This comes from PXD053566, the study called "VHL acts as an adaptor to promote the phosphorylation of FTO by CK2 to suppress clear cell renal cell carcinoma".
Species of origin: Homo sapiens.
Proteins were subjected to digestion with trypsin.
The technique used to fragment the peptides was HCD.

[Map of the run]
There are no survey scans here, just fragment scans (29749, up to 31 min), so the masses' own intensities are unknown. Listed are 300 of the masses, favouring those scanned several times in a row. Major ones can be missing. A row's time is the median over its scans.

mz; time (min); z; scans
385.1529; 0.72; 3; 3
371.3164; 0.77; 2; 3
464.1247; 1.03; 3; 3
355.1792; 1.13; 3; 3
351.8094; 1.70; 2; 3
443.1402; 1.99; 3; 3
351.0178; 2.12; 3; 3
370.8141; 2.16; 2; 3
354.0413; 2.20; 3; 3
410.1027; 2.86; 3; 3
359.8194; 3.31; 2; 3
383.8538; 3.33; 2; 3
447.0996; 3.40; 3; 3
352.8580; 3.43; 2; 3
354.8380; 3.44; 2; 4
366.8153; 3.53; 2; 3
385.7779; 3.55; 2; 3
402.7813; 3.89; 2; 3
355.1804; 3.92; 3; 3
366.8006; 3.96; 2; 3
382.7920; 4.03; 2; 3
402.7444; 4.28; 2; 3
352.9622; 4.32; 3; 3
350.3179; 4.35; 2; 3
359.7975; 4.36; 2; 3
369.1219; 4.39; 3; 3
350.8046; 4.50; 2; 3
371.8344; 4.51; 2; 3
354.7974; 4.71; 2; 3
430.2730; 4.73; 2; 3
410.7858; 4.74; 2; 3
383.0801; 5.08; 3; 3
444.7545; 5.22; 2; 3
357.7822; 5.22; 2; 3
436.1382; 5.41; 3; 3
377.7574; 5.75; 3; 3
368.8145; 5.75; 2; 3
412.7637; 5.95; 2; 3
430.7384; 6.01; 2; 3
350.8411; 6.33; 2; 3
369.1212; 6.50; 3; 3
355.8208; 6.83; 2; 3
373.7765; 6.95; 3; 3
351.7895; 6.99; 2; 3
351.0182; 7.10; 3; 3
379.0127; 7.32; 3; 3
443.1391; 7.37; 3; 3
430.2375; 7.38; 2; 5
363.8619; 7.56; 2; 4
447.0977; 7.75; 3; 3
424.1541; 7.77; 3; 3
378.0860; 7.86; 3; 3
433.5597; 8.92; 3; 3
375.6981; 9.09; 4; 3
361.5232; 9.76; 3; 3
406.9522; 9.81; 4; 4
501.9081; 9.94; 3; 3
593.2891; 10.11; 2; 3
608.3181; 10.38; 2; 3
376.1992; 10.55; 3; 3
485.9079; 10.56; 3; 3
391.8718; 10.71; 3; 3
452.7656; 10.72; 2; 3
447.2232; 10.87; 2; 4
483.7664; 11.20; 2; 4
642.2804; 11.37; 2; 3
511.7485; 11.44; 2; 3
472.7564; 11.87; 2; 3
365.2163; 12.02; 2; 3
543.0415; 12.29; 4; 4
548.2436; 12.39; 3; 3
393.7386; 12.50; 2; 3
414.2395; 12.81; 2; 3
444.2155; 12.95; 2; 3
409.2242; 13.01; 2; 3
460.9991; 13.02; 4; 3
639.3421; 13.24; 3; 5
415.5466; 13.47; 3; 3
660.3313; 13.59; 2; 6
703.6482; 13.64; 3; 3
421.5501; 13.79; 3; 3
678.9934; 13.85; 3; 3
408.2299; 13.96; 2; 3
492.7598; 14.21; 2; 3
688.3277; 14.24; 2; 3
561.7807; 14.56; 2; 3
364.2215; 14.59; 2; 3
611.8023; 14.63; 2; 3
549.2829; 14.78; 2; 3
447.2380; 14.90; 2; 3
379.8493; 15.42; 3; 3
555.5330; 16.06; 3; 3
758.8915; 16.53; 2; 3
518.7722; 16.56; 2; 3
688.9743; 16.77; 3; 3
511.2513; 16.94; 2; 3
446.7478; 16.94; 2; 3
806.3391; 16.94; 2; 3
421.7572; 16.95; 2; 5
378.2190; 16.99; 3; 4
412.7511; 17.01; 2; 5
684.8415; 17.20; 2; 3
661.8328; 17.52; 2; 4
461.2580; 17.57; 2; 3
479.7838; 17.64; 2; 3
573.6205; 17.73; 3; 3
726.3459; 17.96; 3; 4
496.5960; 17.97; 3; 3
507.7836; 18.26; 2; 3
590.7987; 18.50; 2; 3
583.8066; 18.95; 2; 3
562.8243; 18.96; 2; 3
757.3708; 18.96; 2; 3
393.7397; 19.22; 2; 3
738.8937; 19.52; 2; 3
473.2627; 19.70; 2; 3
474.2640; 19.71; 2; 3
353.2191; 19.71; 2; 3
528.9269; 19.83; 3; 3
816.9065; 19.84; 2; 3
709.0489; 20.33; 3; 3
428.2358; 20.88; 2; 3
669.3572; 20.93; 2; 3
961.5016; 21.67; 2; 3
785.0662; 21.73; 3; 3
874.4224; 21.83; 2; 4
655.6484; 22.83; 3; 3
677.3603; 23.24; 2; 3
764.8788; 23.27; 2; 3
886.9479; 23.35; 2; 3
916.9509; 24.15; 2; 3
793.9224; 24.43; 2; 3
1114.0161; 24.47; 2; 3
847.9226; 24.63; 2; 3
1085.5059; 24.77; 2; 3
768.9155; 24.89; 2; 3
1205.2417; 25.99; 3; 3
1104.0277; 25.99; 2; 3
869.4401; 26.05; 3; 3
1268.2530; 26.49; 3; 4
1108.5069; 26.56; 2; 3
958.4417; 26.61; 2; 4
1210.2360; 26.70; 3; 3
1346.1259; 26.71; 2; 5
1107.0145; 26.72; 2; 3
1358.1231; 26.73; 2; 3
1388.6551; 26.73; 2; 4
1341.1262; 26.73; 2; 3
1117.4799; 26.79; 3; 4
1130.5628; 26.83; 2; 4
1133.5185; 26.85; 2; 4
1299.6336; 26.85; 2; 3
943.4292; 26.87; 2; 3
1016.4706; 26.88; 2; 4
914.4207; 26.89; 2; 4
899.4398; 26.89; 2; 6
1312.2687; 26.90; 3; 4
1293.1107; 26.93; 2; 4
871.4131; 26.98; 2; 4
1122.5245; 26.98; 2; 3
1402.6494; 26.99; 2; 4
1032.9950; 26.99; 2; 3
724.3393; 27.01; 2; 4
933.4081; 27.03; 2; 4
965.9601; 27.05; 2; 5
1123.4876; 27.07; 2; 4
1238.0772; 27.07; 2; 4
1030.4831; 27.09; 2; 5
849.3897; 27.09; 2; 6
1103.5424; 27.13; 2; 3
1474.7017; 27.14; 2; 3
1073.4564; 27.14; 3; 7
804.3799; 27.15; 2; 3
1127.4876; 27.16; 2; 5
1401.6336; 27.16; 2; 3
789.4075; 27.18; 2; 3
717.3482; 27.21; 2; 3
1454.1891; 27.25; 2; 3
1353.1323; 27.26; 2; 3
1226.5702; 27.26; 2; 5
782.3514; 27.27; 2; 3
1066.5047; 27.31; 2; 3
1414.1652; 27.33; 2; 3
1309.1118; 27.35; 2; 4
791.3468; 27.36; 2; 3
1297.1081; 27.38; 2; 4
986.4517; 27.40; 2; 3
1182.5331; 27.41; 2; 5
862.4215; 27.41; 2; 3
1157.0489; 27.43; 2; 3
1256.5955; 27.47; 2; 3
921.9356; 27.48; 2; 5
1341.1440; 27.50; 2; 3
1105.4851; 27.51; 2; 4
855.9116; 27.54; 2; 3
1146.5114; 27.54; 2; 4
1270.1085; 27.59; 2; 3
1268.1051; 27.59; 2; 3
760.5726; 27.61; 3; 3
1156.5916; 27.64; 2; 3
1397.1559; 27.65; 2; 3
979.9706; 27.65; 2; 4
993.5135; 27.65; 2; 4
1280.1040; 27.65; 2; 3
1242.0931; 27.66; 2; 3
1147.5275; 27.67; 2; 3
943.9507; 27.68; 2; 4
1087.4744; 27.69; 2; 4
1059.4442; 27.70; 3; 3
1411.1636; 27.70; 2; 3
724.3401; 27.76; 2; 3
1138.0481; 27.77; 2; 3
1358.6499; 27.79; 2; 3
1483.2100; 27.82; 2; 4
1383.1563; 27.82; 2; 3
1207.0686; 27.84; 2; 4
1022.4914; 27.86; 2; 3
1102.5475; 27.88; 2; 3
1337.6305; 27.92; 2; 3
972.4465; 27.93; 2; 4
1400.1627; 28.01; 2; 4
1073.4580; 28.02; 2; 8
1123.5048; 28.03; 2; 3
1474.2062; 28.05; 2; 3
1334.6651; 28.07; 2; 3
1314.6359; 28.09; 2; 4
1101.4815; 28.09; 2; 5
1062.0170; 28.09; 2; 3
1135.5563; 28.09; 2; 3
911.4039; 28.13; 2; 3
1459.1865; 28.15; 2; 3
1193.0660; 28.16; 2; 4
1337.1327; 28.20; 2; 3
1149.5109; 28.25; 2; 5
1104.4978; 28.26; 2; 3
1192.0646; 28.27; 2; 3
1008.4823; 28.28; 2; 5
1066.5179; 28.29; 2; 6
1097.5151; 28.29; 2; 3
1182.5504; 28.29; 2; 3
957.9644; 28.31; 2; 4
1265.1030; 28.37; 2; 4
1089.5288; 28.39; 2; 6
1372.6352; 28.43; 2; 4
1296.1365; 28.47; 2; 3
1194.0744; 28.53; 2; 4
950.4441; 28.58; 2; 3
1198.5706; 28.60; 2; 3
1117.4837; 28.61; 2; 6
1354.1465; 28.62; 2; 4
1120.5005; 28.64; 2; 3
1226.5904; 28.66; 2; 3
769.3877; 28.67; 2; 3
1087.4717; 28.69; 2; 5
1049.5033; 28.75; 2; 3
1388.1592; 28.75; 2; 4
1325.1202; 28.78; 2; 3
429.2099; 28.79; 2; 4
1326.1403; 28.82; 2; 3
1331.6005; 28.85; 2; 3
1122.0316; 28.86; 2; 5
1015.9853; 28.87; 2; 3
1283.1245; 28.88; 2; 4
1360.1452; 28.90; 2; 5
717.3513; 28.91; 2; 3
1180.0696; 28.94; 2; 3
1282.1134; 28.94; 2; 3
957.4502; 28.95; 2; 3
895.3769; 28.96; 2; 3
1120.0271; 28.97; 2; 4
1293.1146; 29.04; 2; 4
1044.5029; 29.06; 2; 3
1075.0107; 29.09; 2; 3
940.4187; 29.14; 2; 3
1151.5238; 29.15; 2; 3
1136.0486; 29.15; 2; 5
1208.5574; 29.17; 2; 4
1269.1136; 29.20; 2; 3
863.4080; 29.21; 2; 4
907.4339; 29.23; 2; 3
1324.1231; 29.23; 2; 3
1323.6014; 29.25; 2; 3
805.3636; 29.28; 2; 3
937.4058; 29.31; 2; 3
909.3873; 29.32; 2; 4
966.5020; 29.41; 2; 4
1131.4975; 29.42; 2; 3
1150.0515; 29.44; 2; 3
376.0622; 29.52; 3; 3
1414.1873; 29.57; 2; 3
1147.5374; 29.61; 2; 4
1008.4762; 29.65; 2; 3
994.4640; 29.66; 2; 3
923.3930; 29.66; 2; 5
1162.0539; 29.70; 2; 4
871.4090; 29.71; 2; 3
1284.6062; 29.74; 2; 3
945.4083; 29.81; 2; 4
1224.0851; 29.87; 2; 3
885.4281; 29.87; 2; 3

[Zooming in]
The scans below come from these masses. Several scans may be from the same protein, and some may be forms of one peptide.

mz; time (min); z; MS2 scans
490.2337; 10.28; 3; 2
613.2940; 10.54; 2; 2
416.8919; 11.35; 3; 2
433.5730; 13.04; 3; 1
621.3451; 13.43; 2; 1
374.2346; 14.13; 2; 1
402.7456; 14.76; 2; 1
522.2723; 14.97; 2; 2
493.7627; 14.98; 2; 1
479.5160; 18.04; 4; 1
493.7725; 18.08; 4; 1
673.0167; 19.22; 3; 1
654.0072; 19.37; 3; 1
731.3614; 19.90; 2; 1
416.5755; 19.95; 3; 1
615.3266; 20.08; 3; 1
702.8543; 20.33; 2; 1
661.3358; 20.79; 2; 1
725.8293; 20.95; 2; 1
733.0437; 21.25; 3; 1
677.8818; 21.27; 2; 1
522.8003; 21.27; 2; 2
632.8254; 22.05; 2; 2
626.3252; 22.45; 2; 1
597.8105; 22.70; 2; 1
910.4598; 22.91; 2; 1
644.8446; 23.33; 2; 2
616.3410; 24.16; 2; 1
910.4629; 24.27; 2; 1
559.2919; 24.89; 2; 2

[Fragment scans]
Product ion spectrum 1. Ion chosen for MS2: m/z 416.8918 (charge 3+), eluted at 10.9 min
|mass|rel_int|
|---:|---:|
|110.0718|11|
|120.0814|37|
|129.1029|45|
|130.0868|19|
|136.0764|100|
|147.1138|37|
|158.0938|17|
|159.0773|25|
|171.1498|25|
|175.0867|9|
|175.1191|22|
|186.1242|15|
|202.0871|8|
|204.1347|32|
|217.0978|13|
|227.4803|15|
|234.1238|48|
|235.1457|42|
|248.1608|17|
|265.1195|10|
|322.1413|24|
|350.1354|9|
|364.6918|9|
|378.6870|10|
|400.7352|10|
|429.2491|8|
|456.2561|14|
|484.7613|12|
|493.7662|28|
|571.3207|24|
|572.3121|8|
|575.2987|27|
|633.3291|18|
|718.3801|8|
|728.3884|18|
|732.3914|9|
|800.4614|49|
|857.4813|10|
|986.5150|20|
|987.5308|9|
Sequence: VYE[+57.0215]GERPLTK
Conf.: speculative, 35%
Next best: VYEGE[+57.0215]RPLTK - speculative, 35%
Same sequence; the site is what is uncertain.
Source protein: Endoplasmic reticulum chaperone BiP (HSPA5, P11021), if the peptide is right
Explained peaks, taking the likeliest candidate:
m/z 129.1029: y1-H2O+
m/z 130.0868: y1-NH3+
m/z 136.0764: immonium Y
m/z 147.1138: y1+
m/z 235.1457: a2+
m/z 248.1608: y2+
m/z 322.1413: int YE[+57.0215]-CO
m/z 350.1354: int YE[+57.0215]
m/z 400.7352: y7++
m/z 484.7613: y8-H2O++
m/z 493.7662: y8++
m/z 575.2987: y9++
m/z 800.4614: y7+

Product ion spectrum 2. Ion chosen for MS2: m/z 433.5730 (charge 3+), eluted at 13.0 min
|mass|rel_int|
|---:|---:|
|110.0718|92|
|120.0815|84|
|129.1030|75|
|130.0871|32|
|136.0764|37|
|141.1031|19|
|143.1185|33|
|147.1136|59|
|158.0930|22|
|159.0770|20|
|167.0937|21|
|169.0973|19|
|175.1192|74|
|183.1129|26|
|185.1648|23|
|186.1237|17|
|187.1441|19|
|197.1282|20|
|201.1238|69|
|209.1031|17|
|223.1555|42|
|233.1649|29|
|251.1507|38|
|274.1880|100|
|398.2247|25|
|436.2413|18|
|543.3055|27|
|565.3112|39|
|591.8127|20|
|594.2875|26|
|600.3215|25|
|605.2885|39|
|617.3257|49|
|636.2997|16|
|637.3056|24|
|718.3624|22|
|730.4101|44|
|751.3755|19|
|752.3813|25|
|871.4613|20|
Sequence: VNTLIRPD[+57.0215]GEK
Conf.: tentative, 50%
Next best: VNTLIRPDGE[+57.0215]K - speculative, 20%
Same sequence; the site is what is uncertain.
Source protein: Large ribosomal subunit protein uL23 (RPL23A, P62750), if the peptide is right
Explained peaks, taking the likeliest candidate:
m/z 129.1030: y1-H2O+
m/z 130.0871: y1-NH3+
m/z 147.1136: y1+
m/z 167.0937: y3++
m/z 186.1237: a2+
m/z 436.2413: y7++
m/z 543.3055: y9++
m/z 591.8127: y10-NH3++
m/z 600.3215: y10++
m/z 871.4613: y7+

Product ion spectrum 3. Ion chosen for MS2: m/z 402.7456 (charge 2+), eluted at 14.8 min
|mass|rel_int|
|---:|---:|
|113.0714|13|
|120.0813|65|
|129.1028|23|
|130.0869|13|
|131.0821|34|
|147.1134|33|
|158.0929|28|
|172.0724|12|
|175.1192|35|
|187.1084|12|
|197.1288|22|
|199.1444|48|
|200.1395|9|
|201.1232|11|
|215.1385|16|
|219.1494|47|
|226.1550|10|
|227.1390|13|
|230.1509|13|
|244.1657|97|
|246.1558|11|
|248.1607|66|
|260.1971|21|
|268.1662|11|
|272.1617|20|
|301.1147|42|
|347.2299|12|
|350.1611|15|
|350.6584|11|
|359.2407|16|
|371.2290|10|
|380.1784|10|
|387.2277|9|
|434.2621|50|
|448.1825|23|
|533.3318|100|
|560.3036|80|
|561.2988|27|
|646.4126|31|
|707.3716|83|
Sequence: [+57.0215]-TLVSVTK
Conf.: good, 85%
Next best: none found
Source protein: Heat shock protein HSP 90-alpha (HSP90AA1, P07900) (or a close relative)
Explained peaks:
m/z 129.1028: y1-H2O+
m/z 130.0869: y1-NH3+
m/z 131.0821: a1+
m/z 147.1134: y1+
m/z 230.1509: y2-H2O+
m/z 244.1657: a2+
m/z 248.1607: y2+
m/z 272.1617: b2+
m/z 347.2299: y3+
m/z 371.2290: b3+
m/z 387.2277: int VSVT
m/z 434.2621: y4+
m/z 533.3318: y5+
m/z 646.4126: y6+

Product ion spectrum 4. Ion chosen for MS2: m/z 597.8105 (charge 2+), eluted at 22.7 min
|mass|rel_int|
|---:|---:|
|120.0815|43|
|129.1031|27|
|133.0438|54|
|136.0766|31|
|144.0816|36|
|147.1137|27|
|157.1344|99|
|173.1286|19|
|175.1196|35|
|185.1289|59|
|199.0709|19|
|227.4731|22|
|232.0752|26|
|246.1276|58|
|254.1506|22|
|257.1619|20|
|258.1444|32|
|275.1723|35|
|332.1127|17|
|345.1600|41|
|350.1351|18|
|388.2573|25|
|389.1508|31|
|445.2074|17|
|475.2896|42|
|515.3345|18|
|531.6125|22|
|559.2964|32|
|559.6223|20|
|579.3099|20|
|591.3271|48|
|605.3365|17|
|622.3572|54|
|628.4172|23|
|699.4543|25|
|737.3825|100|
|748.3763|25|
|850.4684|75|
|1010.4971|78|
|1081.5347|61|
Sequence: IAC[+57.0215]LDFSLQK
Conf.: firm, 99%
Next best: none found
Source protein: T-complex protein 1 subunit alpha (TCP1, P17987)
Explained peaks:
m/z 120.0815: immonium F
m/z 129.1031: y1-H2O+
m/z 133.0438: immonium C(cam)
m/z 147.1137: y1+
m/z 157.1344: a2+
m/z 185.1289: b2+
m/z 232.0752: int AC[+57.0215]
m/z 257.1619: y2-H2O+
m/z 258.1444: y2-NH3+
m/z 275.1723: y2+
m/z 345.1600: b3+
m/z 350.1351: int DFS
m/z 388.2573: y3+
m/z 389.1508: int C[+57.0215]LD
m/z 475.2896: y4+
m/z 605.3365: y5-NH3+
m/z 622.3572: y5+
m/z 737.3825: y6+
m/z 850.4684: y7+
m/z 1010.4971: y8+
m/z 1081.5347: y9+

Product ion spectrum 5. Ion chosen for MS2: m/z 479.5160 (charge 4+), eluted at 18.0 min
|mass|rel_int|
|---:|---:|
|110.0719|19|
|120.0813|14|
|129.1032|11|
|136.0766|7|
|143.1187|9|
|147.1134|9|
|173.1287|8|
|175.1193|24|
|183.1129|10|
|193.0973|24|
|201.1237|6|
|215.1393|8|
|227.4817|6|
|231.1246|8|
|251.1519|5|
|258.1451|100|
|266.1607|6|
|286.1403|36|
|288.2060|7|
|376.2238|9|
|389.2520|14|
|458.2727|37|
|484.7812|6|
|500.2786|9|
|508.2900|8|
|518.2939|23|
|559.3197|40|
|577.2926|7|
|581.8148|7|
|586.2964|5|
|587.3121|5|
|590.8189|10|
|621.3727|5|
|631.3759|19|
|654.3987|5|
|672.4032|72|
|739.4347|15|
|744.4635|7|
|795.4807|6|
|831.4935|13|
Sequence: KHLEINPDHSIIETLR
Conf.: firm, 99%
Next best: none found
Source protein: Heat shock protein HSP 90-alpha (HSP90AA1, P07900)
Explained peaks:
m/z 110.0719: immonium H
m/z 175.1193: y1+
m/z 266.1607: b2+
m/z 288.2060: y2+
m/z 389.2520: y3+
m/z 484.7812: y8++
m/z 500.2786: y4-H2O+
m/z 508.2900: b4+
m/z 518.2939: y4+
m/z 577.2926: b10-H2O++
m/z 581.8148: y10-H2O++
m/z 586.2964: b10++
m/z 590.8189: y10++
m/z 621.3727: b5+
m/z 631.3759: y5+
m/z 744.4635: y6+
m/z 831.4935: y7+

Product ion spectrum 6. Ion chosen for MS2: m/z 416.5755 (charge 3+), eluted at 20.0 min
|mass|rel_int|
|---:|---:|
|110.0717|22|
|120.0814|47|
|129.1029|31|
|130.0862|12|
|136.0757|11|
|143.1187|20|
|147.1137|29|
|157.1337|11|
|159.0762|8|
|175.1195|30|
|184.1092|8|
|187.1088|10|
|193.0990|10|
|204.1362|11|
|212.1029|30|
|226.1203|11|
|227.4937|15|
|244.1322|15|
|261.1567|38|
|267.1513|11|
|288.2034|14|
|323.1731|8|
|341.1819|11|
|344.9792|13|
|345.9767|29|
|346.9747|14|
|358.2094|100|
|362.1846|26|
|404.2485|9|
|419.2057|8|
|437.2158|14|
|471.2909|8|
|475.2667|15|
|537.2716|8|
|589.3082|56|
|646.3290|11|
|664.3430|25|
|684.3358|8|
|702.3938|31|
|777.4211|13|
Sequence: [+57.0215]-ELHINLIPNK
Conf.: tentative, 45%
Next best: ELH[+57.0215]INLIPNK - speculative, 20%; E[+57.0215]LHINLIPNK - speculative, 10%
Same sequence; the site is what is uncertain.
Source protein: Heat shock protein HSP 90-alpha (HSP90AA1, P07900) (or a close relative), if the peptide is right
Explained peaks, taking the likeliest candidate:
m/z 110.0717: immonium H
m/z 129.1029: y1-H2O+
m/z 130.0862: y1-NH3+
m/z 147.1137: y1+
m/z 159.0762: a1+
m/z 244.1322: y2-NH3+
m/z 261.1567: y2+
m/z 341.1819: y3-NH3+
m/z 358.2094: y3+
m/z 419.2057: b3-H2O+
m/z 437.2158: b3+
m/z 471.2909: y4+
m/z 646.3290: b5-H2O+
m/z 664.3430: b5+
m/z 777.4211: b6+

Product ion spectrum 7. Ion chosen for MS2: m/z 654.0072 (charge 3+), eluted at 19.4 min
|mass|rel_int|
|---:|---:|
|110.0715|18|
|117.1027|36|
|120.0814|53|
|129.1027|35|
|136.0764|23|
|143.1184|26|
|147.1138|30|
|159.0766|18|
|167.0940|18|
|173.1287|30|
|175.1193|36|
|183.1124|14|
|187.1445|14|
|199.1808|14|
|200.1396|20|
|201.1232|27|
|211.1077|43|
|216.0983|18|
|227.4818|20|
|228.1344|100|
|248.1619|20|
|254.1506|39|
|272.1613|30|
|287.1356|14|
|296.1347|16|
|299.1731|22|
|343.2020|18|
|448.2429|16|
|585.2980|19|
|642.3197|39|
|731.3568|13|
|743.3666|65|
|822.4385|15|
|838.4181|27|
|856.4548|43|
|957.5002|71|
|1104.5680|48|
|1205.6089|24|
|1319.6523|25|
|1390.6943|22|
Sequence: VQASLAANTFTITGHAETK
Conf.: firm, 99%
Next best: none found
Source protein: Transcription factor BTF3 (BTF3, P20290)
Explained peaks:
m/z 110.0715: immonium H
m/z 120.0814: immonium F
m/z 129.1027: y1-H2O+
m/z 147.1138: y1+
m/z 159.0766: int AS
m/z 173.1287: int SL-CO
m/z 183.1124: int SL-H2O
m/z 200.1396: a2+
m/z 201.1232: int SL
m/z 211.1077: b2-NH3+
m/z 216.0983: int NT
m/z 228.1344: b2+
m/z 248.1619: y2+
m/z 254.1506: int ASL-H2O
m/z 272.1613: int ASL
m/z 287.1356: int QAS
m/z 296.1347: int TGH
m/z 299.1731: b3+
m/z 448.2429: y4+
m/z 585.2980: y5+
m/z 642.3197: y6+
m/z 731.3568: y14++
m/z 743.3666: y7+
m/z 822.4385: y16-H2O++
m/z 856.4548: b9+
m/z 957.5002: y9+
m/z 1104.5680: b11+
m/z 1205.6089: y11+
m/z 1319.6523: y12+
m/z 1390.6943: y13+

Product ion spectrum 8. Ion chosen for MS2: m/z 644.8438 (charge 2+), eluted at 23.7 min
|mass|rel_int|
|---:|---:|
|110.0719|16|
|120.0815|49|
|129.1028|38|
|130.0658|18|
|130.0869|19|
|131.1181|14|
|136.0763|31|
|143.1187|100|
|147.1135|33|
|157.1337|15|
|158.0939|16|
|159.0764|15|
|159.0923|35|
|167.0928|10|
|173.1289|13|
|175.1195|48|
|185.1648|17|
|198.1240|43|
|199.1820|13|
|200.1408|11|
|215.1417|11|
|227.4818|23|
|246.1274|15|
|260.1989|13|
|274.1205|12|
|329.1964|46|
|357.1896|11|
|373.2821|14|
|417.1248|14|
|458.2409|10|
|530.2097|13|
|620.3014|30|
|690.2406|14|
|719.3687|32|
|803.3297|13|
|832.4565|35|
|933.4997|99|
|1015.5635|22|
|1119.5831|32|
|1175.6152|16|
Sequence: IC[+57.0215]DD[+57.0215]ELILIK
Conf.: speculative, 30%
Next best: IC[+57.0215]D[+57.0215]DELILIK - speculative, 30%; IC[+57.0215]DDE[+57.0215]LILIK - speculative, 15%
Same sequence; the site is what is uncertain.
Source protein: T-complex protein 1 subunit alpha (TCP1, P17987), if the peptide is right
Explained peaks, taking the likeliest candidate:
m/z 129.1028: y1-H2O+
m/z 130.0869: y1-NH3+
m/z 147.1135: y1+
m/z 246.1274: a2+
m/z 260.1989: y2+
m/z 274.1205: b2+
m/z 373.2821: y3+
m/z 690.2406: b5+
m/z 803.3297: b6+
m/z 1015.5635: y8+
m/z 1175.6152: y9+

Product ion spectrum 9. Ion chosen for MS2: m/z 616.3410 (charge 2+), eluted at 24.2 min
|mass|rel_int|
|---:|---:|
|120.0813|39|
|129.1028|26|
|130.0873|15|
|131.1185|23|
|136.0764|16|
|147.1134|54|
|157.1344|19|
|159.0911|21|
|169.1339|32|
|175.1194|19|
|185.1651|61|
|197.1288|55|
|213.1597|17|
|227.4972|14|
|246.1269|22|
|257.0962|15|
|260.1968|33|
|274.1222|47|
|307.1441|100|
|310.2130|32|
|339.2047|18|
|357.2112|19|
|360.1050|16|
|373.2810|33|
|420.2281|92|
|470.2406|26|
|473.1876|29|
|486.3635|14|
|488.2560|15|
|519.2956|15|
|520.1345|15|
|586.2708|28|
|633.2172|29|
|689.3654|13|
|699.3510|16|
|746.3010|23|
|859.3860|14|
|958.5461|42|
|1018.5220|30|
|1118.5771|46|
Sequence: IC[+57.0215]DDELILIK
Conf.: good, 90%
Next best: none found
Source protein: T-complex protein 1 subunit alpha (TCP1, P17987)
Explained peaks:
m/z 129.1028: y1-H2O+
m/z 130.0873: y1-NH3+
m/z 147.1134: y1+
m/z 246.1269: a2+
m/z 260.1968: y2+
m/z 274.1222: b2+
m/z 360.1050: int DDE
m/z 373.2810: y3+
m/z 473.1876: int DDEL
m/z 486.3635: y4+
m/z 520.1345: int C[+57.0215]DDE
m/z 633.2172: b5+
m/z 746.3010: b6+
m/z 859.3860: b7+
m/z 958.5461: y8+
m/z 1118.5771: y9+

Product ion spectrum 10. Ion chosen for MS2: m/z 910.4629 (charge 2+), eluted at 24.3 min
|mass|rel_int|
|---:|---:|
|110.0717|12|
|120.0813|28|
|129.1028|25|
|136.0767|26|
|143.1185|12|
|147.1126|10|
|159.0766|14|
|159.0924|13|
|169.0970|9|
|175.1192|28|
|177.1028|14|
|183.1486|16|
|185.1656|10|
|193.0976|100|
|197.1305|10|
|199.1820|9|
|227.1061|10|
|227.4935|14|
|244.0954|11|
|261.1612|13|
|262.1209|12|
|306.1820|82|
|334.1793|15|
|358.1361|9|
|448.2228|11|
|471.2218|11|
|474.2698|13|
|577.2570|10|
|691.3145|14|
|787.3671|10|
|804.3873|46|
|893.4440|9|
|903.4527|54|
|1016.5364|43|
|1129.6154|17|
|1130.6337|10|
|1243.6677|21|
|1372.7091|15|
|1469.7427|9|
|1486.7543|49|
Sequence: [+57.0215]-YINENLIVNTDELGR
Conf.: fair, 65%
Next best: none found
Source protein: T-complex protein 1 subunit alpha (TCP1, P17987), if the peptide is right
Explained peaks:
m/z 136.0767: immonium Y
m/z 175.1192: y1+
m/z 193.0976: a1+
m/z 244.0954: int NE
m/z 306.1820: a2+
m/z 334.1793: b2+
m/z 358.1361: int NEN
m/z 448.2228: b3+
m/z 471.2218: int INEN
m/z 474.2698: y4+
m/z 577.2570: b4+
m/z 691.3145: b5+
m/z 787.3671: b6-NH3+
m/z 804.3873: b6+
m/z 903.4527: y8+
m/z 1016.5364: b8+
m/z 1129.6154: y10+
m/z 1243.6677: y11+
m/z 1372.7091: y12+
m/z 1469.7427: y13-NH3+
m/z 1486.7543: y13+

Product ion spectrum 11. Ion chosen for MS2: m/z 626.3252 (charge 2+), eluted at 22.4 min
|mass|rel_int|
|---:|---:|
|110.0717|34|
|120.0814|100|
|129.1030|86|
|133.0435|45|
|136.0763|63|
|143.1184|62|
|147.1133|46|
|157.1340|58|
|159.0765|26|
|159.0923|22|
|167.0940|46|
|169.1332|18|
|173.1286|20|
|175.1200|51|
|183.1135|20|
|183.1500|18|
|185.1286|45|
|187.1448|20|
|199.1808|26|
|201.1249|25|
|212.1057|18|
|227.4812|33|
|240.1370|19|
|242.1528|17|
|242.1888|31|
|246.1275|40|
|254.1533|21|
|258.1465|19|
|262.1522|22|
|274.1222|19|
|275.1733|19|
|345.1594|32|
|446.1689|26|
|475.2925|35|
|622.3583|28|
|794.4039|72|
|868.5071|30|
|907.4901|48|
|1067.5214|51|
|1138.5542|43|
Compared with scan 4, this peptide measures about 57.03 Da heavier. Recurring here: scan 4's b2+, b3+, y1+, y2+, y4+ and y5+. Moved by the same mass: that scan's y6+ to 794.4039, y7+ to 907.4901, y8+ to 1067.5214, y9+ to 1138.5542.
Sequence: IAC[+57.0215]LD[+57.0215]FSLQK
Conf.: good, 90%
Next best: none found
Source protein: T-complex protein 1 subunit alpha (TCP1, P17987)
Explained peaks:
m/z 120.0814: immonium F
m/z 129.1030: y1-H2O+
m/z 133.0435: immonium C(cam)
m/z 147.1133: y1+
m/z 157.1340: a2+
m/z 173.1286: int SL-CO
m/z 183.1135: int SL-H2O
m/z 185.1286: b2+
m/z 201.1249: int SL
m/z 242.1528: int LQ
m/z 246.1275: int C[+57.0215]L-CO
m/z 258.1465: y2-NH3+
m/z 274.1222: int C[+57.0215]L
m/z 275.1733: y2+
m/z 345.1594: b3+
m/z 446.1689: int C[+57.0215]LD[+57.0215]
m/z 475.2925: y4+
m/z 622.3583: y5+
m/z 794.4039: y6+
m/z 907.4901: y7+
m/z 1067.5214: y8+
m/z 1138.5542: y9+

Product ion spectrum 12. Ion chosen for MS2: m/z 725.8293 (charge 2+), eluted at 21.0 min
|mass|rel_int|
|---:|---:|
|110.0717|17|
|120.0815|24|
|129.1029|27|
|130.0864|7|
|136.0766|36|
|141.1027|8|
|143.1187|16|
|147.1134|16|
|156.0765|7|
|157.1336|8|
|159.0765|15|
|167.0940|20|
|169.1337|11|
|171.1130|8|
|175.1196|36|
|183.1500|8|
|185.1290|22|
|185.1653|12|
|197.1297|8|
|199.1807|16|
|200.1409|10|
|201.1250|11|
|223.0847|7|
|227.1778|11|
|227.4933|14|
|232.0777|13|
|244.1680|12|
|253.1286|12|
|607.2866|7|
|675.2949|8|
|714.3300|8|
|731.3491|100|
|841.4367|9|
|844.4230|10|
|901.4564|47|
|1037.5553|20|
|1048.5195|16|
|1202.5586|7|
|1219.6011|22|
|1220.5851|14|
Sequence: AC[+57.0215]GNFGIPC[+57.0215]E[+57.0215]LR
Conf.: fair, 70%
Next best: none found
Source protein: Bifunctional phosphoribosylaminoimidazole carboxylase/phosphoribosylaminoimidazole succinocarboxamide synthetase (PAICS, P22234), if the peptide is right
Explained peaks:
m/z 120.0815: immonium F
m/z 143.1187: int GI-CO
m/z 171.1130: int GI
m/z 175.1196: y1+
m/z 232.0777: b2+
m/z 714.3300: y5-NH3+
m/z 731.3491: y5+
m/z 844.4230: y6+
m/z 901.4564: y7+
m/z 1048.5195: y8+
m/z 1202.5586: y10-NH3+
m/z 1219.6011: y10+

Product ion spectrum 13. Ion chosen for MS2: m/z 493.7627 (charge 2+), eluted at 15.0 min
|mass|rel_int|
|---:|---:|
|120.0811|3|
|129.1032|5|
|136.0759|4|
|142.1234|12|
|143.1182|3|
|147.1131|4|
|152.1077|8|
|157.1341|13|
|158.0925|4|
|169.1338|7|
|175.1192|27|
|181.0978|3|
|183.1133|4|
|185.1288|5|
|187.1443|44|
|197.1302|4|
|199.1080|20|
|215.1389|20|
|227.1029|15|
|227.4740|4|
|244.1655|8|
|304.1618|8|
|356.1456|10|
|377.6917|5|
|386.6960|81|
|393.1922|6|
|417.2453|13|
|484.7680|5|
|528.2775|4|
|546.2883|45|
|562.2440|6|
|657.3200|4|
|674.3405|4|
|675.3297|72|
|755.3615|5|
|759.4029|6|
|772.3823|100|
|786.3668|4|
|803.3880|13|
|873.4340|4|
Sequence: LTPEEIER
Conf.: firm, 99%
Next best: none found
Source protein: Endoplasmic reticulum chaperone BiP (HSPA5, P11021) (or a close relative)
Explained peaks:
m/z 158.0925: y1-NH3+
m/z 175.1192: y1+
m/z 181.0978: int TP-H2O
m/z 187.1443: a2+
m/z 197.1302: b2-H2O+
m/z 199.1080: int TP
m/z 215.1389: b2+
m/z 227.1029: int PE
m/z 304.1618: y2+
m/z 356.1456: int PEE
m/z 377.6917: y6-H2O++
m/z 386.6960: y6++
m/z 417.2453: y3+
m/z 528.2775: y4-H2O+
m/z 546.2883: y4+
m/z 657.3200: y5-H2O+
m/z 675.3297: y5+
m/z 755.3615: y6-NH3+
m/z 772.3823: y6+
m/z 873.4340: y7+

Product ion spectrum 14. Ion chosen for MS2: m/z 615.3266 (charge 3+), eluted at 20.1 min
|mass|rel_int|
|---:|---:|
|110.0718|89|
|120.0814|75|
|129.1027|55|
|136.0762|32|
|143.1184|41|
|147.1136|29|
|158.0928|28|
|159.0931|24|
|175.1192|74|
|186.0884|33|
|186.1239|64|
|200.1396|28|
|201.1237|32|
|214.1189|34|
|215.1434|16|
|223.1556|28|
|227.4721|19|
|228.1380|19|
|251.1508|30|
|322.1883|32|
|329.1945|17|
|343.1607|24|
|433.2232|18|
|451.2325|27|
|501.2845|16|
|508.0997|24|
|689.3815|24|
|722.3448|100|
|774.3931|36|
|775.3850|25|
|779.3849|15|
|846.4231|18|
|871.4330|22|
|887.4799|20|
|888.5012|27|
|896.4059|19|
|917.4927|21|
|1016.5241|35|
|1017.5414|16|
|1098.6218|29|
Sequence: unidentified

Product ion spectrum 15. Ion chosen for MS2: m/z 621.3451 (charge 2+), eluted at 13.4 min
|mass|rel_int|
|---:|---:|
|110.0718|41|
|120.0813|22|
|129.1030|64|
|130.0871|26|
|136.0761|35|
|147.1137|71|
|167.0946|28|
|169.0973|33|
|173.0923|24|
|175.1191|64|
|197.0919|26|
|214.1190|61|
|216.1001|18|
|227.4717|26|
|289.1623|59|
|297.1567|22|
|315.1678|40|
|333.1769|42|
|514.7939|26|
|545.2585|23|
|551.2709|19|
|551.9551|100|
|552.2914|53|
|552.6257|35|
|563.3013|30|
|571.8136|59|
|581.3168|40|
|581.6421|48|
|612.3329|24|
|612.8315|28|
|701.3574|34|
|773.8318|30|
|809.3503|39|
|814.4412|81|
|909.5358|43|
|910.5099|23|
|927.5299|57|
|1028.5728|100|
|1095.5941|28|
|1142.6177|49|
Sequence: VNTLIRPDGEK
Conf.: firm, 99%
Next best: none found
Source protein: Large ribosomal subunit protein uL23 (RPL23A, P62750)
Explained peaks:
m/z 129.1030: y1-H2O+
m/z 130.0871: y1-NH3+
m/z 147.1137: y1+
m/z 197.0919: b2-NH3+
m/z 214.1190: b2+
m/z 216.1001: int NT
m/z 297.1567: b3-H2O+
m/z 315.1678: b3+
m/z 333.1769: y3+
m/z 514.7939: y9++
m/z 545.2585: y5+
m/z 563.3013: y10-NH3++
m/z 571.8136: y10++
m/z 612.3329: parent-H2O++
m/z 612.8315: parent-NH3++
m/z 701.3574: y6+
m/z 814.4412: y7+
m/z 910.5099: y8-NH3+
m/z 927.5299: y8+
m/z 1028.5728: y9+
m/z 1095.5941: b10+
m/z 1142.6177: y10+

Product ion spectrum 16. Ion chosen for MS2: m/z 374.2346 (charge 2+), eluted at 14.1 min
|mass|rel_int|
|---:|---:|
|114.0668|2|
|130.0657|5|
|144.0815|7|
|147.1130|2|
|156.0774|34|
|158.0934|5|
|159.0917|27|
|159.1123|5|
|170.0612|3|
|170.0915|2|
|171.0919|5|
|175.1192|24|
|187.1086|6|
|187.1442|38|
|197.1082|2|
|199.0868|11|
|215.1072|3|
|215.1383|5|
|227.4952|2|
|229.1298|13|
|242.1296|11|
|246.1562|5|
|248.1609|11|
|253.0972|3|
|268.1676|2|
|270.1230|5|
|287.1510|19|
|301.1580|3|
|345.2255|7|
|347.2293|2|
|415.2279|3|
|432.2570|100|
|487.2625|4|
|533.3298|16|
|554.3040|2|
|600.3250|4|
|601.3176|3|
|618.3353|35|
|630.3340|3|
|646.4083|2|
Relative to scan 3, this peptide measures about 57.02 Da lighter. The peaks in common include scan 3's y1+, y2+, y3+, y5+ and y6+. Moved by the same mass: scan 3's b2+ to 215.1383.
Sequence: TLVSVTK
Conf.: good, 95%
Next best: none found
Source protein: Heat shock protein HSP 90-alpha (HSP90AA1, P07900) (or a close relative)
Explained peaks:
m/z 147.1130: y1+
m/z 187.1442: a2+
m/z 215.1383: b2+
m/z 248.1609: y2+
m/z 347.2293: y3+
m/z 533.3298: y5+
m/z 646.4083: y6+

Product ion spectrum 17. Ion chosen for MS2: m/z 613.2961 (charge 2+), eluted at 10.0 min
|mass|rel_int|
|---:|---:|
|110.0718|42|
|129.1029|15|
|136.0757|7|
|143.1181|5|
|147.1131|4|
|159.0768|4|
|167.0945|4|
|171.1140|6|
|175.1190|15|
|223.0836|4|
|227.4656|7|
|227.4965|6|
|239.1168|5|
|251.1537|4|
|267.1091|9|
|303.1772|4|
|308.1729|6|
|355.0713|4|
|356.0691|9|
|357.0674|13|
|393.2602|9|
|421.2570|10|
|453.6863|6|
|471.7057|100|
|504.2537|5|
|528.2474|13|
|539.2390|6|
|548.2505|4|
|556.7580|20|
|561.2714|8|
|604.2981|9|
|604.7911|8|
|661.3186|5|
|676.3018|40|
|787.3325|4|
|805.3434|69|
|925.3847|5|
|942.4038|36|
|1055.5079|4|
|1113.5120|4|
Sequence: LGIHED[+57.0215]SQNR
Conf.: fair, 70%
Next best: none found
Source protein: Heat shock protein HSP 90-alpha (HSP90AA1, P07900), if the peptide is right
Explained peaks:
m/z 110.0718: immonium H
m/z 143.1181: a2+
m/z 171.1140: b2+
m/z 175.1190: y1+
m/z 267.1091: int HE
m/z 308.1729: int GIH
m/z 393.2602: a4+
m/z 421.2570: b4+
m/z 471.7057: y7++
m/z 504.2537: y4+
m/z 528.2474: y8++
m/z 548.2505: y9-NH3++
m/z 556.7580: y9++
m/z 604.2981: parent-H2O++
m/z 604.7911: parent-NH3++
m/z 676.3018: y5+
m/z 787.3325: y6-H2O+
m/z 805.3434: y6+
m/z 925.3847: y7-NH3+
m/z 942.4038: y7+

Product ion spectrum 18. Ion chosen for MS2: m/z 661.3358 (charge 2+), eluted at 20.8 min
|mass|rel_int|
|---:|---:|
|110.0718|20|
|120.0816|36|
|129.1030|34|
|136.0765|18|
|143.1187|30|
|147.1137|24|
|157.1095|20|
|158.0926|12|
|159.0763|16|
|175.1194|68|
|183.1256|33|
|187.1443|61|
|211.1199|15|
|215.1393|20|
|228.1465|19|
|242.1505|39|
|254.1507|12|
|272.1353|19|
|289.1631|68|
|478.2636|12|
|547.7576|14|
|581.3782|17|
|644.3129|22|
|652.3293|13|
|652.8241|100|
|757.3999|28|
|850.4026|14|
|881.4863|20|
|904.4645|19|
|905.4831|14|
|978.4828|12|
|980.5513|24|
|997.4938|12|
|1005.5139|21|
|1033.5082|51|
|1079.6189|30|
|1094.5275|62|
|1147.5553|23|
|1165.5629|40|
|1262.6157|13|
Sequence: RAPFD[+57.0215]LFENR
Conf.: good, 90%
Next best: none found
Source protein: Heat shock protein HSP 90-alpha (HSP90AA1, P07900)
Explained peaks:
m/z 120.0816: immonium F
m/z 157.1095: y1-H2O+
m/z 158.0926: y1-NH3+
m/z 175.1194: y1+
m/z 211.1199: b2-NH3+
m/z 228.1465: b2+
m/z 272.1353: y2-NH3+
m/z 289.1631: y2+
m/z 547.7576: y8++
m/z 644.3129: b5+
m/z 652.3293: parent-H2O++
m/z 652.8241: parent-NH3++
m/z 757.3999: b6+
m/z 850.4026: y6+
m/z 904.4645: b7+
m/z 1005.5139: a8+
m/z 1033.5082: b8+
m/z 1094.5275: y8+
m/z 1147.5553: b9+
m/z 1165.5629: y9+

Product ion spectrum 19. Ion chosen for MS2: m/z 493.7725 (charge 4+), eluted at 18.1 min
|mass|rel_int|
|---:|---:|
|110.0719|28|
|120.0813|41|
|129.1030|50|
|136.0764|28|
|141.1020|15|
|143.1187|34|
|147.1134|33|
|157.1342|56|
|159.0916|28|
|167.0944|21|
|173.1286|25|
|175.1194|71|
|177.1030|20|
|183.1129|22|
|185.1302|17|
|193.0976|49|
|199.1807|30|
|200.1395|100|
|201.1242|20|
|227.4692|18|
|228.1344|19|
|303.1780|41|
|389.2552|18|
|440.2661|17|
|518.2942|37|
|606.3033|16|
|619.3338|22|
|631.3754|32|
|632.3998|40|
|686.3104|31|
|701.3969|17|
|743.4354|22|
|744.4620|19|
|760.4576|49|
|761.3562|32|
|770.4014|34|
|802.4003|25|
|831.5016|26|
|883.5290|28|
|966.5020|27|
Sequence: KHLEINPD[+57.0215]HSIIETLR
Conf.: speculative, 20%
Next best: KHLEINPDH[+57.0215]SIIETLR - speculative, 20%
Same sequence; the site is what is uncertain.
Source protein: Heat shock protein HSP 90-alpha (HSP90AA1, P07900), if the peptide is right
Explained peaks, taking the likeliest candidate:
m/z 110.0719: immonium H
m/z 175.1194: y1+
m/z 389.2552: y3+
m/z 518.2942: y4+
m/z 606.3033: b10-NH3++
m/z 619.3338: y10++
m/z 631.3754: y5+
m/z 744.4620: y6+
m/z 831.5016: y7+

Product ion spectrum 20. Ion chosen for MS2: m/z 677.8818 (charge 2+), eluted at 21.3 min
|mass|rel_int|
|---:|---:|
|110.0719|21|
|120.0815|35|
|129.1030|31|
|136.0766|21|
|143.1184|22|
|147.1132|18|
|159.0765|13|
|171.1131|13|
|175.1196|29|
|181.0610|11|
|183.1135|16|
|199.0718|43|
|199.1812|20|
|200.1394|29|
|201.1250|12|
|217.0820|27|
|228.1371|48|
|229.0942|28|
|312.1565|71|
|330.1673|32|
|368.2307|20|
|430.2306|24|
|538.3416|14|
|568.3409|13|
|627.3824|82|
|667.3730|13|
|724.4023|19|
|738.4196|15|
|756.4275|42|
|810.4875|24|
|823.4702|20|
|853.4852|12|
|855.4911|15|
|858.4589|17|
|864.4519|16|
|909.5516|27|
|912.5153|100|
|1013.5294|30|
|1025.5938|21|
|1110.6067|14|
Sequence: LGVQVVITDPE[+57.0215]K
Conf.: tentative, 40%
Next best: none found
Source protein: T-complex protein 1 subunit alpha (TCP1, P17987), if the peptide is right
Explained peaks:
m/z 129.1030: y1-H2O+
m/z 143.1184: a2+
m/z 147.1132: y1+
m/z 171.1131: b2+
m/z 430.2306: y3+
m/z 858.4589: y7+

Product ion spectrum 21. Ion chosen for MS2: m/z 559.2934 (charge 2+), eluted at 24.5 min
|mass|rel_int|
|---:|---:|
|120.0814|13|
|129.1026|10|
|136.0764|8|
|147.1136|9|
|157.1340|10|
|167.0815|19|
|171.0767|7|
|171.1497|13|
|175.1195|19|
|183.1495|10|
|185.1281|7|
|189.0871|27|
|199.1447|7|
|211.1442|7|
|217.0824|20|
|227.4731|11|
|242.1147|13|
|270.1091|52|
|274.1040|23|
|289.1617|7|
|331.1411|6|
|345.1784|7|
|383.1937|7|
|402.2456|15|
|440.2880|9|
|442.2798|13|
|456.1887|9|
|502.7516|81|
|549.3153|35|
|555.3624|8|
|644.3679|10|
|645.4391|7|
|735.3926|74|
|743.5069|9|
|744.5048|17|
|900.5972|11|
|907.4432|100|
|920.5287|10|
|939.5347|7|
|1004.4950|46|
Sequence: IPD[+57.0215]WFLNR
Conf.: good, 90%
Next best: none found
Source protein: Small ribosomal subunit protein uS13 (RPS18, P62269)
Explained peaks:
m/z 120.0814: immonium F
m/z 175.1195: y1+
m/z 183.1495: a2+
m/z 211.1442: b2+
m/z 242.1147: int PD[+57.0215]-CO
m/z 270.1091: int PD[+57.0215]
m/z 289.1617: y2+
m/z 383.1937: b3+
m/z 402.2456: y3+
m/z 456.1887: int PD[+57.0215]W
m/z 502.7516: y7++
m/z 549.3153: y4+
m/z 735.3926: y5+
m/z 907.4432: y6+
m/z 1004.4950: y7+

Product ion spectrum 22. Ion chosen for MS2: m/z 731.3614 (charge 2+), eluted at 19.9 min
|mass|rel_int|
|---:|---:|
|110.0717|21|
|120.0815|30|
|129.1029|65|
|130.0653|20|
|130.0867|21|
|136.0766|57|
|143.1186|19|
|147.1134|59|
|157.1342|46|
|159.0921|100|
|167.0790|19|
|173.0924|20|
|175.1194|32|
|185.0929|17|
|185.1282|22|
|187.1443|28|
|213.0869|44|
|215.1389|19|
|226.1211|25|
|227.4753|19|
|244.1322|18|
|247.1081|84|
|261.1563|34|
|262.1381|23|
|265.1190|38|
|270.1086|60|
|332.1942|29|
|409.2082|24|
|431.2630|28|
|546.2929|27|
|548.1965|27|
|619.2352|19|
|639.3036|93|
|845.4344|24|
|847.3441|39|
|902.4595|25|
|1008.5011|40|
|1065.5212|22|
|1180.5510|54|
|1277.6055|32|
Sequence: LAPD[+57.0215]YDALDVANK
Conf.: tentative, 40%
Next best: LAPDYD[+57.0215]ALDVANK - speculative, 35%
Same sequence; the site is what is uncertain.
Source protein: Large ribosomal subunit protein uL23 (RPL23A, P62750), if the peptide is right
Explained peaks, taking the likeliest candidate:
m/z 129.1029: y1-H2O+
m/z 130.0867: y1-NH3+
m/z 136.0766: immonium Y
m/z 147.1134: y1+
m/z 157.1342: a2+
m/z 185.1282: b2+
m/z 244.1322: y2-NH3+
m/z 261.1563: y2+
m/z 270.1086: int PD[+57.0215]
m/z 332.1942: y3+
m/z 431.2630: y4+
m/z 546.2929: y5+
m/z 548.1965: int PD[+57.0215]YD
m/z 619.2352: int PD[+57.0215]YDA
m/z 639.3036: y11++
m/z 845.4344: y8+
m/z 1008.5011: y9+
m/z 1180.5510: y10+
m/z 1277.6055: y11+

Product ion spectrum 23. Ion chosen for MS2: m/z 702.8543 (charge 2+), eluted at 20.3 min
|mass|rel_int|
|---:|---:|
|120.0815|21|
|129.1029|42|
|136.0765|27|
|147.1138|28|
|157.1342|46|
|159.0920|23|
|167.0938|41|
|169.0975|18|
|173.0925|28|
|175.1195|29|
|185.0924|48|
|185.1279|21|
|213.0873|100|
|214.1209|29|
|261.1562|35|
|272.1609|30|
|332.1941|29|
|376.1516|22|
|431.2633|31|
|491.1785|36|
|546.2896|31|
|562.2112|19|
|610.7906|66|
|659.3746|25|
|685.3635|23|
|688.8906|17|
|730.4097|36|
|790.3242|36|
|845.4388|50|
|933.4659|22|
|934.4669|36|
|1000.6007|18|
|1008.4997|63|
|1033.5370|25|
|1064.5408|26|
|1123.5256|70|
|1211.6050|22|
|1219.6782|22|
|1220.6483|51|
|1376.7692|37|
Sequence: LAPDYDALDVANK
Conf.: firm, 99%
Next best: none found
Source protein: Large ribosomal subunit protein uL23 (RPL23A, P62750)
Explained peaks:
m/z 129.1029: y1-H2O+
m/z 136.0765: immonium Y
m/z 147.1138: y1+
m/z 157.1342: a2+
m/z 169.0975: int AP
m/z 185.0924: int PD-CO
m/z 185.1279: b2+
m/z 213.0873: int PD
m/z 261.1562: y2+
m/z 332.1941: y3+
m/z 376.1516: int PDY
m/z 431.2633: y4+
m/z 491.1785: int PDYD
m/z 546.2896: y5+
m/z 562.2112: int PDYDA
m/z 610.7906: y11++
m/z 659.3746: y6+
m/z 730.4097: y7+
m/z 845.4388: y8+
m/z 1008.4997: y9+
m/z 1123.5256: y10+

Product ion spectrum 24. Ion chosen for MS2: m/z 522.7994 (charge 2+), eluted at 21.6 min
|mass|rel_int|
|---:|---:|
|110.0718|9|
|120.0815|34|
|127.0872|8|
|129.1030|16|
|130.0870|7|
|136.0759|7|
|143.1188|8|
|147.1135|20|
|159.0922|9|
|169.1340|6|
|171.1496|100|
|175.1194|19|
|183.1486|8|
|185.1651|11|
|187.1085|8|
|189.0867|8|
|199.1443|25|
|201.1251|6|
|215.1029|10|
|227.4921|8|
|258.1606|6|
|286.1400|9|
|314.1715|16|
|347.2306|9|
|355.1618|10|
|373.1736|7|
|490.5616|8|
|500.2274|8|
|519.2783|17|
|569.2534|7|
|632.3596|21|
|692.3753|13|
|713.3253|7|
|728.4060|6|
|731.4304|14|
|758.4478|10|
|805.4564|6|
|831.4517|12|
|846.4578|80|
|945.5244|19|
Sequence: VVDVLD[+57.0215]SIK
Conf.: good, 90%
Next best: none found
Source protein: Carbonic anhydrase 2 (CA2, P00918)
Explained peaks:
m/z 129.1030: y1-H2O+
m/z 130.0870: y1-NH3+
m/z 147.1135: y1+
m/z 171.1496: a2+
m/z 187.1085: int VD-CO
m/z 199.1443: b2+
m/z 201.1251: int SI
m/z 215.1029: int VD
m/z 286.1400: int LD[+57.0215]
m/z 314.1715: b3+
m/z 347.2306: y3+
m/z 355.1618: int LD[+57.0215]S-H2O
m/z 373.1736: int LD[+57.0215]S
m/z 519.2783: y4+
m/z 632.3596: y5+
m/z 731.4304: y6+
m/z 846.4578: y7+
m/z 945.5244: y8+

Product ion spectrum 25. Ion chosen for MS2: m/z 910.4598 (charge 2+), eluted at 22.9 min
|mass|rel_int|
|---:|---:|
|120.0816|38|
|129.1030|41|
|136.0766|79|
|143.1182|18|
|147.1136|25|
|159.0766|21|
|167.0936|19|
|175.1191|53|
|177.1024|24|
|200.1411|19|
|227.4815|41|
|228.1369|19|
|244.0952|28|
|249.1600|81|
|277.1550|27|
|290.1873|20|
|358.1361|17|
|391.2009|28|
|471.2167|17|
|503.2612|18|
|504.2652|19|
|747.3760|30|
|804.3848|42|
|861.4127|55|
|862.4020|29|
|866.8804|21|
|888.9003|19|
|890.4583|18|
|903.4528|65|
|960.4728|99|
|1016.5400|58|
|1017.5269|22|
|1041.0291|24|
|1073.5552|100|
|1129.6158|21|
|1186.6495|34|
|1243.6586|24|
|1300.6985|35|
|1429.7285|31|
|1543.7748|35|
Sequence: YINENLIVNTD[+57.0215]ELGR
Conf.: speculative, 35%
Next best: YINENLIVNTDE[+57.0215]LGR - speculative, 20%; YINE[+57.0215]NLIVNTDELGR - speculative, 5%
Same sequence; the site is what is uncertain.
Source protein: T-complex protein 1 subunit alpha (TCP1, P17987), if the peptide is right
Explained peaks, taking the likeliest candidate:
m/z 136.0766: immonium Y
m/z 175.1191: y1+
m/z 200.1411: int IN-CO
m/z 228.1369: int IN
m/z 244.0952: int NE
m/z 249.1600: a2+
m/z 277.1550: b2+
m/z 358.1361: int NEN
m/z 391.2009: b3+
m/z 747.3760: b6+
m/z 861.4127: y7+
m/z 960.4728: y8+
m/z 1073.5552: b9+
m/z 1186.6495: y10+
m/z 1300.6985: y11+
m/z 1429.7285: y12+
m/z 1543.7748: y13+

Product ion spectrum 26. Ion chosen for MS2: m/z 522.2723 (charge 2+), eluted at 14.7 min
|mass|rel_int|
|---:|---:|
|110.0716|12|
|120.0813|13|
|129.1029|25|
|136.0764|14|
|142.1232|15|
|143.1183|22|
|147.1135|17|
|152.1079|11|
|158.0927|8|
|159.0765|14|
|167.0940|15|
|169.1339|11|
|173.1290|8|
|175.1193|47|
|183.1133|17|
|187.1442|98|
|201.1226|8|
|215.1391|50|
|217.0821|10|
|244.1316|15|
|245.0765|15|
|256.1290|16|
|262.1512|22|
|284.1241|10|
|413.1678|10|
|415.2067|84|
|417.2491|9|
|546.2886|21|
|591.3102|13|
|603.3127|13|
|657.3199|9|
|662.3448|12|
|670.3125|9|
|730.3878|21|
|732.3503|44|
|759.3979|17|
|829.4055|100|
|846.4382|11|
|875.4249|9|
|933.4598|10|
Compared with scan 13, the neutral mass is about 57.02 Da heavier. Shared peaks include scan 13's b2+, y1+, y3+ and y4+. Shifted by that mass, divided by the ion's charge: that scan's y5+ to 732.3503, y6+ to 829.4055, y6++ to 415.2067.
Sequence: LTPE[+57.0215]EIER
Conf.: fair, 75%
Next best: none found
Source protein: Endoplasmic reticulum chaperone BiP (HSPA5, P11021) (or a close relative), if the peptide is right
Explained peaks:
m/z 158.0927: y1-NH3+
m/z 175.1193: y1+
m/z 187.1442: a2+
m/z 215.1391: b2+
m/z 256.1290: int PE[+57.0215]-CO
m/z 284.1241: int PE[+57.0215]
m/z 413.1678: int PE[+57.0215]E
m/z 415.2067: y6++
m/z 417.2491: y3+
m/z 546.2886: y4+
m/z 732.3503: y5+
m/z 829.4055: y6+

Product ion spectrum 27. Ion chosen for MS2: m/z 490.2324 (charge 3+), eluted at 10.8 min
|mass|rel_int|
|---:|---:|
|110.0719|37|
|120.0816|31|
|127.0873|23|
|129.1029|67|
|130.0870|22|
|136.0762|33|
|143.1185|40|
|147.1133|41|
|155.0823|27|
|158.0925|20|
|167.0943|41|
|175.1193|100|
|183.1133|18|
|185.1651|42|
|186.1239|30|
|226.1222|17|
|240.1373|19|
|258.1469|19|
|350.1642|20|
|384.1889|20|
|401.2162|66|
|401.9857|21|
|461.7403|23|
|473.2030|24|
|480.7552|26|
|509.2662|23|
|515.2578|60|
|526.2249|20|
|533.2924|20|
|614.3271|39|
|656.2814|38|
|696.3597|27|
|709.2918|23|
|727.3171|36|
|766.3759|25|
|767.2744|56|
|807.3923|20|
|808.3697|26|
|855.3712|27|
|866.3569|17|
Sequence: [+57.0215]-AFHNEAQVNPER
Conf.: speculative, 30%
Next best: AFH[+57.0215]NEAQVNPER - speculative, 25%; AFHNE[+57.0215]AQVNPER - speculative, 15%
Same sequence; the site is what is uncertain.
Source protein: T-complex protein 1 subunit alpha (TCP1, P17987), if the peptide is right
Explained peaks, taking the likeliest candidate:
m/z 110.0719: immonium H
m/z 120.0816: immonium F
m/z 158.0925: y1-NH3+
m/z 175.1193: y1+
m/z 384.1889: y3-NH3+
m/z 401.2162: y3+
m/z 515.2578: y4+
m/z 614.3271: y5+
m/z 656.2814: b5+
m/z 727.3171: b6+
m/z 855.3712: b7+

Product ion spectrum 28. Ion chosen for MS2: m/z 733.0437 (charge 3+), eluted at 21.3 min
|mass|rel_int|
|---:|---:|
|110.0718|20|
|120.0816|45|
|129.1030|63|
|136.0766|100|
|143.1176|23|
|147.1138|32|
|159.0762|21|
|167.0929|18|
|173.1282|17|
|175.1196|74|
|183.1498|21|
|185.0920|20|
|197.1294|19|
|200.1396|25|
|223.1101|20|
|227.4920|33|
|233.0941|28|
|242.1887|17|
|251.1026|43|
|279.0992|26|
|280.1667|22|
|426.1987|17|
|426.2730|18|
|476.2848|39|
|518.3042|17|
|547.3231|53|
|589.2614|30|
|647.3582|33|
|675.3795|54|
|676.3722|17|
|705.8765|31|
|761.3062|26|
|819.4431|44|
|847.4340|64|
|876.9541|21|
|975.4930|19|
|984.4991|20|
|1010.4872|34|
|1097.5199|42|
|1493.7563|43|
Sequence: YDPSLKPLSVSYD[+57.0215]QATSLR
Conf.: good, 90%
Next best: none found
Source protein: Carbonic anhydrase 2 (CA2, P00918)
Explained peaks:
m/z 136.0766: immonium Y
m/z 175.1196: y1+
m/z 185.0920: int PS
m/z 242.1887: int LK
m/z 251.1026: a2+
m/z 279.0992: b2+
m/z 426.2730: int PSLK
m/z 476.2848: y4+
m/z 547.3231: y5+
m/z 675.3795: y6+
m/z 847.4340: y7+
m/z 984.4991: b9-NH3+
m/z 1010.4872: y8+
m/z 1097.5199: y9+
m/z 1493.7563: y13+

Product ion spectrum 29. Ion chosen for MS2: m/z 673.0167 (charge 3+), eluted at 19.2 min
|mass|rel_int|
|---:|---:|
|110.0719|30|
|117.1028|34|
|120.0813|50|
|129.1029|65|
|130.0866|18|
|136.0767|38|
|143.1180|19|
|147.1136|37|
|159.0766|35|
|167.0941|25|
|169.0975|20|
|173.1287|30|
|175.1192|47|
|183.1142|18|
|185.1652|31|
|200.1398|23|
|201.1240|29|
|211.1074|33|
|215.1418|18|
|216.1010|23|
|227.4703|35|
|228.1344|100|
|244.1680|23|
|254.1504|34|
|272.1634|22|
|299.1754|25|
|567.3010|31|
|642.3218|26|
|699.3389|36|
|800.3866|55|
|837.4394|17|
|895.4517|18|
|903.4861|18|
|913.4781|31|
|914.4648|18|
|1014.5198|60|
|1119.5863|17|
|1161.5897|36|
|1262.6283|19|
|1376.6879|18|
Sequence: VQASLAANTFTITGH[+57.0215]AETK
Conf.: tentative, 45%
Next best: VQASLAANTFTITGHAE[+57.0215]TK - speculative, 30%
Same sequence; the site is what is uncertain.
Source protein: Transcription factor BTF3 (BTF3, P20290), if the peptide is right
Explained peaks, taking the likeliest candidate:
m/z 110.0719: immonium H
m/z 120.0813: immonium F
m/z 129.1029: y1-H2O+
m/z 130.0866: y1-NH3+
m/z 147.1136: y1+
m/z 159.0766: int AS
m/z 173.1287: int SL-CO
m/z 183.1142: int SL-H2O
m/z 200.1398: a2+
m/z 201.1240: int SL
m/z 211.1074: b2-NH3+
m/z 228.1344: b2+
m/z 299.1754: b3+
m/z 642.3218: y5+
m/z 699.3389: y6+
m/z 800.3866: y7+
m/z 895.4517: y17++
m/z 913.4781: y8+
m/z 1014.5198: y9+
m/z 1161.5897: y10+
m/z 1262.6283: y11+
m/z 1376.6879: y12+

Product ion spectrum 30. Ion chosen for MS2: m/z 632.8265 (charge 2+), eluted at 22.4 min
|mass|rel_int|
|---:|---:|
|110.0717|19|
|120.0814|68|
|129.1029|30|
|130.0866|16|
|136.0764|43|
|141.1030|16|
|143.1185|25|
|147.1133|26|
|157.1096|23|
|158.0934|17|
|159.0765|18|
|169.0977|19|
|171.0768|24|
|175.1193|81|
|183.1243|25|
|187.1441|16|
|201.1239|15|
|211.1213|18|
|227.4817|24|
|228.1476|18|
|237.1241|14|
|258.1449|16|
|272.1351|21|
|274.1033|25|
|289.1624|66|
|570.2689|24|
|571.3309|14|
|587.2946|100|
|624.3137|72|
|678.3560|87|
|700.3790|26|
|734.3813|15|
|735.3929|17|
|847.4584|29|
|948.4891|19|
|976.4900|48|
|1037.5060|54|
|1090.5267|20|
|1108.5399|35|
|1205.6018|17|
Relative to scan 18, the neutral mass is about 57.02 Da lighter. Shared peaks include scan 18's b2+, y1+ and y2+. Moved by the same mass: that scan's b5+ to 587.2946, b6+ to 700.3790, b8+ to 976.4900, b9+ to 1090.5267, y8+ to 1037.5060.
Sequence: RAPFDLFENR
Conf.: firm, 99%
Next best: none found
Source protein: Heat shock protein HSP 90-alpha (HSP90AA1, P07900)
Explained peaks:
m/z 120.0814: immonium F
m/z 141.1030: int AP-CO
m/z 157.1096: y1-H2O+
m/z 158.0934: y1-NH3+
m/z 169.0977: int AP
m/z 175.1193: y1+
m/z 211.1213: b2-NH3+
m/z 228.1476: b2+
m/z 272.1351: y2-NH3+
m/z 289.1624: y2+
m/z 570.2689: b5-NH3+
m/z 587.2946: b5+
m/z 624.3137: parent-NH3++
m/z 678.3560: y5+
m/z 700.3790: b6+
m/z 948.4891: a8+
m/z 976.4900: b8+
m/z 1037.5060: y8+
m/z 1090.5267: b9+
m/z 1108.5399: y9+

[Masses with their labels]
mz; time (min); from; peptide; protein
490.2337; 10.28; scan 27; [+57.0215]-AFHNEAQVNPER (only a guess); TCP1, if the peptide is right
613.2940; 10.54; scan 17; LGIHED[+57.0215]SQNR (uncertain); HSP90AA1, if the peptide is right
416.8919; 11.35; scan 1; VYE[+57.0215]GERPLTK (only a guess); HSPA5, if the peptide is right
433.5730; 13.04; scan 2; VNTLIRPD[+57.0215]GEK (uncertain); RPL23A, if the peptide is right
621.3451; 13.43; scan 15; VNTLIRPDGEK; RPL23A
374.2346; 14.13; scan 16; TLVSVTK; HSP90AA1 (or a close relative)
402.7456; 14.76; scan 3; [+57.0215]-TLVSVTK; HSP90AA1 (or a close relative)
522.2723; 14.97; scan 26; LTPE[+57.0215]EIER (uncertain); HSPA5 (or a close relative), if the peptide is right
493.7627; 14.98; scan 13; LTPEEIER; HSPA5 (or a close relative)
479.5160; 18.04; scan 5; KHLEINPDHSIIETLR; HSP90AA1
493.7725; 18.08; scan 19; KHLEINPD[+57.0215]HSIIETLR (only a guess); HSP90AA1, if the peptide is right
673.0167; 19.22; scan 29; VQASLAANTFTITGH[+57.0215]AETK (only a guess); BTF3, if the peptide is right
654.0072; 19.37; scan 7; VQASLAANTFTITGHAETK; BTF3
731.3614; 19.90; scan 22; LAPD[+57.0215]YDALDVANK (only a guess); RPL23A, if the peptide is right
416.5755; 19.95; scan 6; [+57.0215]-ELHINLIPNK (only a guess); HSP90AA1 (or a close relative), if the peptide is right
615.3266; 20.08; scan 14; unlabelled; -
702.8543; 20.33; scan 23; LAPDYDALDVANK; RPL23A
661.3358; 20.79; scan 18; RAPFD[+57.0215]LFENR; HSP90AA1
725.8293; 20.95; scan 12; AC[+57.0215]GNFGIPC[+57.0215]E[+57.0215]LR (uncertain); PAICS, if the peptide is right
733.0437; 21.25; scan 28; YDPSLKPLSVSYD[+57.0215]QATSLR; CA2
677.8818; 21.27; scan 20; LGVQVVITDPE[+57.0215]K (only a guess); TCP1, if the peptide is right
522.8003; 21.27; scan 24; VVDVLD[+57.0215]SIK; CA2
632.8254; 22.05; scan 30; RAPFDLFENR; HSP90AA1
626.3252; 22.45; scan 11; IAC[+57.0215]LD[+57.0215]FSLQK; TCP1
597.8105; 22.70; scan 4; IAC[+57.0215]LDFSLQK; TCP1
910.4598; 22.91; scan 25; YINENLIVNTD[+57.0215]ELGR (only a guess); TCP1, if the peptide is right
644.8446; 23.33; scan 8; IC[+57.0215]DD[+57.0215]ELILIK (only a guess); TCP1, if the peptide is right
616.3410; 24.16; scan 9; IC[+57.0215]DDELILIK; TCP1
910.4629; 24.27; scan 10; [+57.0215]-YINENLIVNTDELGR (uncertain); TCP1, if the peptide is right
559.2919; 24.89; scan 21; IPD[+57.0215]WFLNR; RPS18

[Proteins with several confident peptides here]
- Scans 3, 5, 16, 18 and 30: 3 peptides of Heat shock protein HSP 90-alpha (HSP90AA1, P07900). These scans cover residues 346-355, 540-546 and 632-647 of its 732 residues. 1 of the peptides could also come from a close relative. Scans 6, 17 and 19 may belong here too.
- Scans 4, 9 and 11: 2 peptides of T-complex protein 1 subunit alpha (TCP1, P17987). These scans cover residues 234-243 and 356-365 of its 556 residues. Scans 8, 10, 20, 25 and 27 may belong here too.
- Scans 15 and 23: 2 peptides of Large ribosomal subunit protein uL23 (RPL23A, P62750). These scans cover residues 124-134 and 140-152 of its 156 residues. Scans 2 and 22 may belong here too.
- Scans 24 and 28: 2 peptides of Carbonic anhydrase 2 (CA2, P00918). These scans cover residues 40-58 and 159-167 of its 260 residues.